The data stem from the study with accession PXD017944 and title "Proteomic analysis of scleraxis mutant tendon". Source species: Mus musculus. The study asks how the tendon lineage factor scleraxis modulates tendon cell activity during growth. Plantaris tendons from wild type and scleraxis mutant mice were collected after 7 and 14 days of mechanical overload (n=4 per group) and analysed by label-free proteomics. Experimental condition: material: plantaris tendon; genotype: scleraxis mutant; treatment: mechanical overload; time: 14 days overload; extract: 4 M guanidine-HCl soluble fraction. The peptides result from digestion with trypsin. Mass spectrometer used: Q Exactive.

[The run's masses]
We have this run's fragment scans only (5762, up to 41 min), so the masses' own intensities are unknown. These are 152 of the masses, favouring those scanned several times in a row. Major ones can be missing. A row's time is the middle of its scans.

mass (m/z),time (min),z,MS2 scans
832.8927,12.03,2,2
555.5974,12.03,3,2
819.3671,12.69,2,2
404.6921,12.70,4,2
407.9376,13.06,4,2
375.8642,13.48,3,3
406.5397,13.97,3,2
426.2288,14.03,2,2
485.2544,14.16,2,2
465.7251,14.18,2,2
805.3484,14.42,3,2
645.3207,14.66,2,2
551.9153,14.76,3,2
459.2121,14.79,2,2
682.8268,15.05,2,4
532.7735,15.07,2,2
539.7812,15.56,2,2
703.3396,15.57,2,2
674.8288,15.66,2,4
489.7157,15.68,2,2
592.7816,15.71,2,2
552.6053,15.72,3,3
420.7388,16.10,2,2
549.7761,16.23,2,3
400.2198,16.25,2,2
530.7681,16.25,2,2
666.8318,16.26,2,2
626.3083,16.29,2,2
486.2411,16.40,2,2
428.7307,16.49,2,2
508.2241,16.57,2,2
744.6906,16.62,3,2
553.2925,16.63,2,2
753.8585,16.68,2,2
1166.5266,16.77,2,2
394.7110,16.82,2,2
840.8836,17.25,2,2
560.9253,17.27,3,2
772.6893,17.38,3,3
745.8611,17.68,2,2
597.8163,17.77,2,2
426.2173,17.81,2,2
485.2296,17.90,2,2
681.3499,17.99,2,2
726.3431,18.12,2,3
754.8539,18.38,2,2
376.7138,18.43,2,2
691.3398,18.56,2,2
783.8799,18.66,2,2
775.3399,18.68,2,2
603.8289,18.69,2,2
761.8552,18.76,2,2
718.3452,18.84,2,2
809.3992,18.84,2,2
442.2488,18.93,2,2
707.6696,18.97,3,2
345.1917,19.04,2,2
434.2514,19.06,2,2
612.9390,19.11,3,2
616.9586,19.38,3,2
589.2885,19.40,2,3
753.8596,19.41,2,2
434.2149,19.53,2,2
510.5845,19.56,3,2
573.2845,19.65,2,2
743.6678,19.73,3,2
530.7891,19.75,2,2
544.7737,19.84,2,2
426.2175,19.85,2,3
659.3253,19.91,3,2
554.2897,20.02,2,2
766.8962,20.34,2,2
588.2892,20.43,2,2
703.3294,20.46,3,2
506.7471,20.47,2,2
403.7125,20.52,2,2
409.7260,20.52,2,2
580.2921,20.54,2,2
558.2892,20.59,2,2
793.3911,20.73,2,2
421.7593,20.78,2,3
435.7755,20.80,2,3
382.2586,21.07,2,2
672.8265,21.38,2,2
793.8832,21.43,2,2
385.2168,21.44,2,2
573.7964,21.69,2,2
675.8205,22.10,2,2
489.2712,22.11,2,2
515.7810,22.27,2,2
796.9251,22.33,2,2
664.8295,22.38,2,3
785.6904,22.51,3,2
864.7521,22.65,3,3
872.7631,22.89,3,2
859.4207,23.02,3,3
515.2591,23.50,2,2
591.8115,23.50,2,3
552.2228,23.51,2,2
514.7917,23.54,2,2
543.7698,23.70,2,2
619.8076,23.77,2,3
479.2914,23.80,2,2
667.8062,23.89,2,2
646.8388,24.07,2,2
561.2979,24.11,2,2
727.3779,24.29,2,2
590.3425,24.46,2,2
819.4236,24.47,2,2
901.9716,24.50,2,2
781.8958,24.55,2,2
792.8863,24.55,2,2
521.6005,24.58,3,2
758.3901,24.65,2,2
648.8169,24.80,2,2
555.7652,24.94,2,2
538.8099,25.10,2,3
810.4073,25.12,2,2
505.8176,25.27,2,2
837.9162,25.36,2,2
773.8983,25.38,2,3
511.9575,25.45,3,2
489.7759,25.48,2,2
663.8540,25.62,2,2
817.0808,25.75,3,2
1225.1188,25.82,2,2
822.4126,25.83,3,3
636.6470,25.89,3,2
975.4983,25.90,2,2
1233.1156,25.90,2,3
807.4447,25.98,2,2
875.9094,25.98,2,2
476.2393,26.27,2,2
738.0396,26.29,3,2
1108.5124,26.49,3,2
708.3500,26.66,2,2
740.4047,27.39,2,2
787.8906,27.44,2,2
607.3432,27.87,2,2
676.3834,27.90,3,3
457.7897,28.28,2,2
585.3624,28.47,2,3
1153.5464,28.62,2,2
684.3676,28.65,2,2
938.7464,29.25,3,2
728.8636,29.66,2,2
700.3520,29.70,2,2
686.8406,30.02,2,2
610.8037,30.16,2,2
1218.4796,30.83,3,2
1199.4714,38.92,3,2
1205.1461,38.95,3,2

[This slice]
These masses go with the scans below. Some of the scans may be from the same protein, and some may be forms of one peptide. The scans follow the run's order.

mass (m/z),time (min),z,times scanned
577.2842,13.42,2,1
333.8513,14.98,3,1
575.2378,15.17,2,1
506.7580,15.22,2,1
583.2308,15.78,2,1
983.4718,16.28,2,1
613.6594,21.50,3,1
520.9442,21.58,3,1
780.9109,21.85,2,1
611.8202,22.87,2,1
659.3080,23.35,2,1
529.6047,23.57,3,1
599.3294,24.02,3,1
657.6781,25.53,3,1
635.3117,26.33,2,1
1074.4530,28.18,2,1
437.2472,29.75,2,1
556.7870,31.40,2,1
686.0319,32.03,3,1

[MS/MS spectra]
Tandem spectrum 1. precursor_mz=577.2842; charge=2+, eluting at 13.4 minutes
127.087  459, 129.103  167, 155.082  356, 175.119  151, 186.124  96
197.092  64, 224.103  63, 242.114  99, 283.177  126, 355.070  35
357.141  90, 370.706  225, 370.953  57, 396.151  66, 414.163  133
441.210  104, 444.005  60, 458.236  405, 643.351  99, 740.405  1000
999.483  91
Candidate sequences:
1. GPSGDPGKPGER (confident)
Annotated peaks:
a2	127.087
b2	155.082
y1	175.119
GK internal	186.124
b3-H2O	224.103
b3	242.114
PGK internal	283.177
PSGD internal	357.141
y7^2	370.706
b5-H2O	396.151
b5	414.163
y4-NH3	441.210
y4	458.236
y6	643.351
y7	740.405
y10	999.483

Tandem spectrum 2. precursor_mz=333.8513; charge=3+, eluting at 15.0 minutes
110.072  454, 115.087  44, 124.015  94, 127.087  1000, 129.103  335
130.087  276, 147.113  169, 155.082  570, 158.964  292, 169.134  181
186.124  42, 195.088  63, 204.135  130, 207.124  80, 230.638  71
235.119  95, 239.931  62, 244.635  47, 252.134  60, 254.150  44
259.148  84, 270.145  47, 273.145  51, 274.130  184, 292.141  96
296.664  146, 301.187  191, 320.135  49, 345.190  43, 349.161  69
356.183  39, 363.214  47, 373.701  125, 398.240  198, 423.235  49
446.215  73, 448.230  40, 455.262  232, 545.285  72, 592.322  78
Candidate sequences:
1. GPVGPHGPPGK (confident)
Annotated peaks:
H immonium	110.072
a2	127.087
y1-H2O	129.103
y1-NH3	130.087
y1	147.113
b2	155.082
y2-H2O	186.124
HG internal	195.088
y2	204.135
PH-CO internal	207.124
PH internal	235.119
GPP internal	252.134
b3	254.150
b6^2	273.145
GPH internal	292.141
y6^2	296.664
y3	301.187
y7^2	345.190
GPHG internal	349.161
y8^2	373.701
y4	398.240
y9^2	423.235
y5	455.262
b6	545.285
y6	592.322

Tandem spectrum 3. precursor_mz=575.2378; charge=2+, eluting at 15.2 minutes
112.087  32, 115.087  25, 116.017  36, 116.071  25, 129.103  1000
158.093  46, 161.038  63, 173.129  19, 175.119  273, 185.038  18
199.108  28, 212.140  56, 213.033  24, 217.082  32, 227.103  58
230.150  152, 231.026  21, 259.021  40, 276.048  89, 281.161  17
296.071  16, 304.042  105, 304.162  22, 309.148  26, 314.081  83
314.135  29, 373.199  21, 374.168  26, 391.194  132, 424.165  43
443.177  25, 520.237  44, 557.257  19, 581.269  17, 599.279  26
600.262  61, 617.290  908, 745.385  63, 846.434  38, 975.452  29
Candidate sequences: not identified

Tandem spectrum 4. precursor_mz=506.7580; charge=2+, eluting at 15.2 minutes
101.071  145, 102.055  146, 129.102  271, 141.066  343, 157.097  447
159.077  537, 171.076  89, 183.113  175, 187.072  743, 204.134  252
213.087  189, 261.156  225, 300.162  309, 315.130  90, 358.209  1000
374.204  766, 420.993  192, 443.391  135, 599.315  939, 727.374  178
Candidate sequences:
1. GEVGAPGAP(+15.99)GGK (unlikely)
2. GEVGAP(+15.99)GAPGGK (unlikely)
Annotated peaks (top candidate):
E immonium	102.055
y1-H2O	129.102
VG internal	157.097
a2	159.077
P(+15.99)G internal	171.076
b2	187.072
y2	204.134
y3	261.156
y7^2	300.162
y4	374.204
y7	599.315
y9	727.374

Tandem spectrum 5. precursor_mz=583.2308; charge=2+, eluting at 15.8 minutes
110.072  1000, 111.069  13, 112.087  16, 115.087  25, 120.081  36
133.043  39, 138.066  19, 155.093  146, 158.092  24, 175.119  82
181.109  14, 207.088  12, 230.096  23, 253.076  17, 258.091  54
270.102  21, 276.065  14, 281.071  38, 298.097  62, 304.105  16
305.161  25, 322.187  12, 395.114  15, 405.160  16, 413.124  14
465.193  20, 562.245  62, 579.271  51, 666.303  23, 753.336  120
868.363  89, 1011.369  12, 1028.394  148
Candidate sequences:
1. HC(+57.02)DSSPC(+57.02)FR (confident)
Annotated peaks:
H immonium	110.072
R-NH3 immonium	112.087
F immonium	120.081
C(cam) immonium	133.043
y1-NH3	158.092
y1	175.119
PC(+57.02)-CO internal	230.096
PC(+57.02) internal	258.091
a2	270.102
C(+57.02)D internal	276.065
b2	298.097
y2-NH3	305.161
y2	322.187
b3-H2O	395.114
PC(+57.02)F internal	405.160
b3	413.124
y3-NH3	465.193
y4-NH3	562.245
y4	579.271
y5	666.303
y6	753.336
y7	868.363
y8-NH3	1011.369
y8	1028.394

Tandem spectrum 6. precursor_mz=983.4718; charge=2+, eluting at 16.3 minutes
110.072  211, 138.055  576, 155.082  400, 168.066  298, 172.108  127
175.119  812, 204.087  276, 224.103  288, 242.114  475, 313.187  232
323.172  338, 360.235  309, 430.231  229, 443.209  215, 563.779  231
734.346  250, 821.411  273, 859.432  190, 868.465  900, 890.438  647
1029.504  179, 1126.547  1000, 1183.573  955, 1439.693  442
Candidate sequences:
1. GEPGSVGAQGPP(+15.99)GPSGEEGKR (possible)
Annotated peaks:
PG internal	155.082
y1	175.119
PGS-H2O internal	224.103
PGS internal	242.114
y3	360.235
y11^2	563.779
y8	859.432
y19^2	890.438
y10	1029.504
y11	1126.547
y12	1183.573
y15	1439.693

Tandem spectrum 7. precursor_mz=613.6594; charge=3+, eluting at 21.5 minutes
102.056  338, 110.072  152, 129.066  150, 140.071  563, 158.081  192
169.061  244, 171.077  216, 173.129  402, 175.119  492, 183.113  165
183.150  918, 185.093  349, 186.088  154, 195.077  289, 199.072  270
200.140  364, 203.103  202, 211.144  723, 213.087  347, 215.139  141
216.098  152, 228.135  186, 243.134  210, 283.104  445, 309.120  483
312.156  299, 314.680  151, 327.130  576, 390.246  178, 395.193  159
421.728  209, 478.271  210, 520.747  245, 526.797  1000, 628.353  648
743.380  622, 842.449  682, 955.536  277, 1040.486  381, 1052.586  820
Candidate sequences:
1. ETNLESLPLVDTHSKR (probable)
Annotated peaks:
a1	102.056
H immonium	110.072
y1	175.119
LP-CO internal	183.150
NL-CO internal	200.140
a2	203.103
LP internal	211.144
b2-H2O	213.087
LE-CO internal	215.139
TN internal	216.098
NL internal	228.135
LE internal	243.134
y5^2	314.680
b3-H2O	327.130
y3	390.246
y7^2	421.728
y8^2	478.271
y9^2	526.797
y5	628.353
y6	743.380
y7	842.449
y8	955.536
y9	1052.586

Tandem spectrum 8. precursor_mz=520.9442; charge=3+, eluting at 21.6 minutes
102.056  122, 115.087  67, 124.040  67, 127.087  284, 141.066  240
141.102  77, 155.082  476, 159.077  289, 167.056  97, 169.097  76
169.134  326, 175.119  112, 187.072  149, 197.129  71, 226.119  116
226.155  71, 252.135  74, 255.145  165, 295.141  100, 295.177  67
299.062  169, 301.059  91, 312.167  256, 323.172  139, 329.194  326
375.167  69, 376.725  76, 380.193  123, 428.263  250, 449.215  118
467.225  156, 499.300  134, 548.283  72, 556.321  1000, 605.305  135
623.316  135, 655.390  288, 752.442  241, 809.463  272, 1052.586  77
Candidate sequences:
1. GEPGPAGSVGPVGAVGPR (confident)
Annotated peaks:
E immonium	102.056
PG-CO internal	127.087
PA-CO internal	141.102
PG internal	155.082
a2	159.077
PA internal	169.097
PV-CO internal	169.134
y1	175.119
b2	187.072
PV internal	197.129
GPA internal	226.119
PGP internal	252.135
y2-NH3	255.145
y3-NH3	312.167
PGPA internal	323.172
y3	329.194
y8^2	376.725
PGPAG internal	380.193
y4	428.263
PGPAGS internal	467.225
y5	499.300
y6	556.321
y7	655.390
y8	752.442
y9	809.463
y12	1052.586

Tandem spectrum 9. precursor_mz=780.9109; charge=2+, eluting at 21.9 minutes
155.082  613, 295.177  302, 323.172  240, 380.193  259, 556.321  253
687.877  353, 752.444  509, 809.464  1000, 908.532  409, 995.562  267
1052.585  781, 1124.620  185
The same neutral mass as scan 8, at another charge and at about the same time. Recurring here: that scan's y6, y8, y9 and y12.
Candidate sequences:
1. GEPGPAGSVGPVGAVGPR (probable)
Annotated peaks:
PG internal	155.082
PGPA internal	323.172
PGPAG internal	380.193
y6	556.321
y16^2	687.877
y8	752.444
y9	809.464
y10	908.532
y11	995.562
y12	1052.585

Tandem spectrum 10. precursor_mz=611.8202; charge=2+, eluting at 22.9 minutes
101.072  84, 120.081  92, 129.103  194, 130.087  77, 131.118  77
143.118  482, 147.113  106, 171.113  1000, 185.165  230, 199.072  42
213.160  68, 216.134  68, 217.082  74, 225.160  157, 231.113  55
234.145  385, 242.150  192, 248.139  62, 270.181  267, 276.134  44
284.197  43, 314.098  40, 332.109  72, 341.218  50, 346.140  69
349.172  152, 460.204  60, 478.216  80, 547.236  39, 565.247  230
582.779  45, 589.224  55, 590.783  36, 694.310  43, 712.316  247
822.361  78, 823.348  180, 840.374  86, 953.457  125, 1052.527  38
Candidate sequences:
1. VAVIQFSEDSK (confident)
Annotated peaks:
Q immonium	101.072
F immonium	120.081
y1-H2O	129.103
y1-NH3	130.087
a2	143.118
y1	147.113
b2	171.113
VI-CO internal	185.165
SE-H2O internal	199.072
VI internal	213.160
y2-H2O	216.134
SE internal	217.082
y2	234.145
IQ internal	242.150
QF-CO internal	248.139
b3	270.181
QF internal	276.134
AVI internal	284.197
SED-H2O internal	314.098
SED internal	332.109
VIQ internal	341.218
y3	349.172
y4-H2O	460.204
y4	478.216
y5-H2O	547.236
y5	565.247
y6-H2O	694.310
y6	712.316
y7-H2O	822.361
y7-NH3	823.348
y7	840.374
y8	953.457
y9	1052.527

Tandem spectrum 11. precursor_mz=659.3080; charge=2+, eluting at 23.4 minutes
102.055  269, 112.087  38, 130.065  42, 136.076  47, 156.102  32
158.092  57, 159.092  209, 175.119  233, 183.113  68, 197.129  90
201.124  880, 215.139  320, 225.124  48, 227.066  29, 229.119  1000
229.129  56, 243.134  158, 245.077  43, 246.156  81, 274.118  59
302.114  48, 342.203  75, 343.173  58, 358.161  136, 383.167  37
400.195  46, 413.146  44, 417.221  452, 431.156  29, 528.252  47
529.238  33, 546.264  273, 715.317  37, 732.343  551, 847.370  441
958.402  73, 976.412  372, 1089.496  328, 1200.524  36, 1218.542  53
Candidate sequences:
1. VELEDWEGNAR (confident)
Annotated peaks:
E immonium	102.055
R-NH3 immonium	112.087
y1-NH3	158.092
W immonium	159.092
y1	175.119
a2	201.124
EL-CO internal	215.139
EL-H2O internal	225.124
ED-H2O internal	227.066
b2	229.119
y2-NH3	229.129
EL internal	243.134
ED internal	245.077
y2	246.156
DW-CO internal	274.118
DW internal	302.114
b3	342.203
y3-NH3	343.173
y6-NH3^2	358.161
y4-NH3	400.195
EDW-H2O internal	413.146
y4	417.221
EDW internal	431.156
y5-H2O	528.252
y5-NH3	529.238
y5	546.264
y6-NH3	715.317
y6	732.343
y7	847.370
y8	976.412
y9	1089.496
y10-H2O	1200.524
y10	1218.542

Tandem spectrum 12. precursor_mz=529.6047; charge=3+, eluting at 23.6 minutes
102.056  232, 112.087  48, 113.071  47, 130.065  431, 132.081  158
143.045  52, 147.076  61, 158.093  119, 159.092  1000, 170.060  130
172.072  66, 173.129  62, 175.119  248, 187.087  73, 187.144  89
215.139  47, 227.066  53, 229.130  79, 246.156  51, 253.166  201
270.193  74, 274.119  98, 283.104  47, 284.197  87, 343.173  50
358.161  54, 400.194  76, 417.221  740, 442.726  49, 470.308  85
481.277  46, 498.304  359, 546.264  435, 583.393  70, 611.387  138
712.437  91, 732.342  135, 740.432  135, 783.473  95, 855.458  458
Against scan 11, the neutral mass is about 269.19 Da heavier. Recurring here: that scan's y1, y2, y4, y5 and y6. Moved by the same mass: that scan's b2 to 498.304 (b4 here), b3 to 611.387 (b5 here).
Candidate sequences:
1. LRVELEDWEGNAR (confident)
Annotated peaks:
E immonium	102.056
R-NH3 immonium	112.087
y1-NH3	158.093
W immonium	159.092
GN internal	172.072
y1	175.119
y2-NH3	229.130
y2	246.156
b2-NH3	253.166
b2	270.193
y3-NH3	343.173
y6-NH3^2	358.161
y4-NH3	400.194
y4	417.221
a4	470.308
b4-NH3	481.277
b4	498.304
y5	546.264
a5	583.393
b5	611.387
a6	712.437
y6	732.342
b6	740.432
b7	855.458

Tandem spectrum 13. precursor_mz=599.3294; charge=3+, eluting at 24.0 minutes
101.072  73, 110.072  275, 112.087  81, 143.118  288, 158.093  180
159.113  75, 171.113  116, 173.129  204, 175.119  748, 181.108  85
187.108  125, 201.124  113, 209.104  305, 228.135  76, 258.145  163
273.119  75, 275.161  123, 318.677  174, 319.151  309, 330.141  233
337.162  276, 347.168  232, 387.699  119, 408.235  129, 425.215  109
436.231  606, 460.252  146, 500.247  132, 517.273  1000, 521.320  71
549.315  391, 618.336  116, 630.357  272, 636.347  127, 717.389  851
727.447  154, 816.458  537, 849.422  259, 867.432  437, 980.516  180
Candidate sequences:
1. HAQVISSSGIVSLGIGDR (confident)
Annotated peaks:
Q immonium	101.072
H immonium	110.072
R-NH3 immonium	112.087
GI-CO internal	143.118
y1-NH3	158.093
VS-CO internal	159.113
GI internal	171.113
IS-CO internal	173.129
y1	175.119
a2	181.108
VS internal	187.108
IS internal	201.124
b2	209.104
QV internal	228.135
SGI internal	258.145
y2-NH3	273.119
b5^2	275.161
b6^2	318.677
b3-H2O	319.151
y3-NH3	330.141
b3	337.162
y3	347.168
a4	408.235
b9-H2O^2	425.215
b4	436.231
y4	460.252
y5-NH3	500.247
y5	517.273
a5	521.320
b5	549.315
b6-H2O	618.336
y6	630.357
b6	636.347
y7	717.389
y8	816.458
b9-H2O	849.422
b9	867.432
b10	980.516

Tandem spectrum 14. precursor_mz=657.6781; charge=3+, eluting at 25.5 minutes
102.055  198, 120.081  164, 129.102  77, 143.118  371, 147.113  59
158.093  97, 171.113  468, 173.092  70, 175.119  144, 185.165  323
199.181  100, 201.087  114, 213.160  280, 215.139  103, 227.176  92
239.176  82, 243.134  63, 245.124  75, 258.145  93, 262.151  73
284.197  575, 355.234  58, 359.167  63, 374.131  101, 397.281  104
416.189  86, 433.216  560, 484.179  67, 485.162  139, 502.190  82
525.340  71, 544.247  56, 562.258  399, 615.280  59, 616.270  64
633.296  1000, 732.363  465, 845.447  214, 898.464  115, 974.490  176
Candidate sequences:
1. AVLLQGSNDVELVAEGNSR (confident)
Annotated peaks:
E immonium	102.055
a2	143.118
y1-NH3	158.093
b2	171.113
AE-CO internal	173.092
y1	175.119
VL-CO internal	185.165
LL-CO internal	199.181
AE internal	201.087
VL internal	213.160
EL-CO internal	215.139
LL internal	227.176
EL internal	243.134
y2-NH3	245.124
y2	262.151
b3	284.197
LLQ internal	355.234
y3-NH3	359.167
GSND internal	374.131
b4	397.281
y4-NH3	416.189
y4	433.216
b5	525.340
y5-H2O	544.247
y5	562.258
y6-H2O	615.280
y6-NH3	616.270
y6	633.296
y7	732.363
y8	845.447
b9	898.464
y9	974.490

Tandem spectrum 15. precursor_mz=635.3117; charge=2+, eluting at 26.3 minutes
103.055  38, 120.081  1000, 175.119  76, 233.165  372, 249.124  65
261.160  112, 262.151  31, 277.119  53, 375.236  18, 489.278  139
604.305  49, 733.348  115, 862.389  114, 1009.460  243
Candidate sequences:
1. FLFEEDNLSR (confident)
Annotated peaks:
F immonium	120.081
y1	175.119
a2	233.165
FE-CO internal	249.124
b2	261.160
y2	262.151
FE internal	277.119
y3	375.236
y4	489.278
y5	604.305
y6	733.348
y7	862.389
y8	1009.460

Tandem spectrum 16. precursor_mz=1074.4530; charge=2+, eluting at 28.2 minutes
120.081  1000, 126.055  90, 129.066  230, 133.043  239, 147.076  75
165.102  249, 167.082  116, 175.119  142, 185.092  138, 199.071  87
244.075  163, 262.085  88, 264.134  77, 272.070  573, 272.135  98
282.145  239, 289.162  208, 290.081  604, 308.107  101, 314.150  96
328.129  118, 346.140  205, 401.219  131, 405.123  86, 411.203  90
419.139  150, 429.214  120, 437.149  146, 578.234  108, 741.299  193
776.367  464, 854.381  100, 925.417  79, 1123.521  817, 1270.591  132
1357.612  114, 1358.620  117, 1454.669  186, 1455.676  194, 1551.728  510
Candidate sequences:
1. EC(+57.02)FC(+57.02)PPSFPTALYC(+57.02)ENR (confident)
Annotated peaks:
F immonium	120.081
C(cam) immonium	133.043
PS-H2O internal	167.082
y1	175.119
PS internal	185.092
a2	262.085
PPS-H2O internal	264.134
b2-H2O	272.070
y2-NH3	272.135
PPS internal	282.145
y2	289.162
b2	290.081
C(+57.02)F internal	308.107
b3-H2O	419.139
PPSF internal	429.214
b3	437.149
y4	578.234
y5	741.299
y13^2	776.367
y6	854.381
y7	925.417
y9	1123.521
y10	1270.591
y11	1357.612
y11 13C	1358.620
y12	1454.669
y12 13C	1455.676
y13	1551.728

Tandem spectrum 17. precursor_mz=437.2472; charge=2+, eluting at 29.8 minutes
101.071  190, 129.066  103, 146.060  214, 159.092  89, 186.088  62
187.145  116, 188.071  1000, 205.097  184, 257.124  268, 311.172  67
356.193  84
Candidate sequences:
1. AGQVVTIW (confident)
Annotated peaks:
a2	101.071
b2	129.066
W immonium	159.092
y1	205.097
b3	257.124
b4	356.193

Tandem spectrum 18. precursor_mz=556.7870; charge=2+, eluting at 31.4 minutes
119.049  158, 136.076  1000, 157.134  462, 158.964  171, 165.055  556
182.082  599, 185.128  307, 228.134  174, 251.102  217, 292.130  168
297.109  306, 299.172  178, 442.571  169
Candidate sequences:
1. ALNLGYALDY (likely)
Annotated peaks:
Y immonium	136.076
a2	157.134
y1	182.082
b2	185.128
LN internal	228.134
GYA internal	292.130
y2	297.109
b3	299.172

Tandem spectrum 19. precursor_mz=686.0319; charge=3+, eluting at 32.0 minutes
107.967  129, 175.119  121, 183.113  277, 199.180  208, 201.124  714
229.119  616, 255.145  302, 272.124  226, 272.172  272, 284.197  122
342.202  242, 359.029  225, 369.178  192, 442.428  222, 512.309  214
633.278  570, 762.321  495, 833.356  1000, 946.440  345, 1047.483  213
Candidate sequences:
1. EVLLGIVGDLTIAESNC(+57.02)PR (confident)
Annotated peaks:
y1	175.119
a2	201.124
b2	229.119
y2-NH3	255.145
VGD internal	272.124
y2	272.172
LLG internal	284.197
b3	342.202
b5	512.309
y5	633.278
y6	762.321
y7	833.356
y8	946.440
y9	1047.483

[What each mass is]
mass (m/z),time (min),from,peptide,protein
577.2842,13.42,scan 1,GPSGDPGKPGER,Col1a2
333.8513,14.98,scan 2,GPVGPHGPPGK,Col3a1
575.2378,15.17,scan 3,unknown,-
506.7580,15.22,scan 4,GEVGAPGAP(+15.99)GGK (only a guess),"Col3a1, if the peptide is right"
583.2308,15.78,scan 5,HC(+57.02)DSSPC(+57.02)FR,Thbs4
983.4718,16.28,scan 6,GEPGSVGAQGPP(+15.99)GPSGEEGKR (only a guess),"Col1a2, if the peptide is right"
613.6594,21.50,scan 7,ETNLESLPLVDTHSKR,Vim
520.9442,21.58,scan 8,GEPGPAGSVGPVGAVGPR,Col1a2
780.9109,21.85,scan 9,GEPGPAGSVGPVGAVGPR,Col1a2
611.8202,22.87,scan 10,VAVIQFSEDSK,Col6a3
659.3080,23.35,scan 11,VELEDWEGNAR,Angptl7
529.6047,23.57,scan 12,LRVELEDWEGNAR,Angptl7
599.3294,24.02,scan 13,HAQVISSSGIVSLGIGDR,Col6a3
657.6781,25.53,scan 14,AVLLQGSNDVELVAEGNSR,Col1a2
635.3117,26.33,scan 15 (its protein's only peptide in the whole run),FLFEEDNLSR,Matn2 (rests on one peptide)
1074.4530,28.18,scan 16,EC(+57.02)FC(+57.02)PPSFPTALYC(+57.02)ENR,Kera
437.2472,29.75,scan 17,AGQVVTIW,Lmna
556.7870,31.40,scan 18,ALNLGYALDY (uncertain),"Col6a3, if the peptide is right"
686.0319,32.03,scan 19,EVLLGIVGDLTIAESNC(+57.02)PR,Col6a3

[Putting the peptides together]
- Scans 1, 8, 9 and 14: 3 peptides of Collagen alpha-2(I) chain (Col1a2, Q01149). These scans cover residues 505-516, 985-1002 and 1295-1313 of its 1372 residues. Scan 6 may belong here too.
- Scans 10, 13 and 19: 3 peptides of Collagen alpha-3(VI) chain (Col6a3, E9PWQ3). These scans cover residues 1268-1278, 1556-1573 and 2420-2438 of its 3284 residues. Scan 18 may belong here too.
- Scans 11 and 12: 2 peptides of Angiopoietin-related protein 7 (Angptl7, Q8R1Q3). These scans cover residues 210-222 of its 337 residues.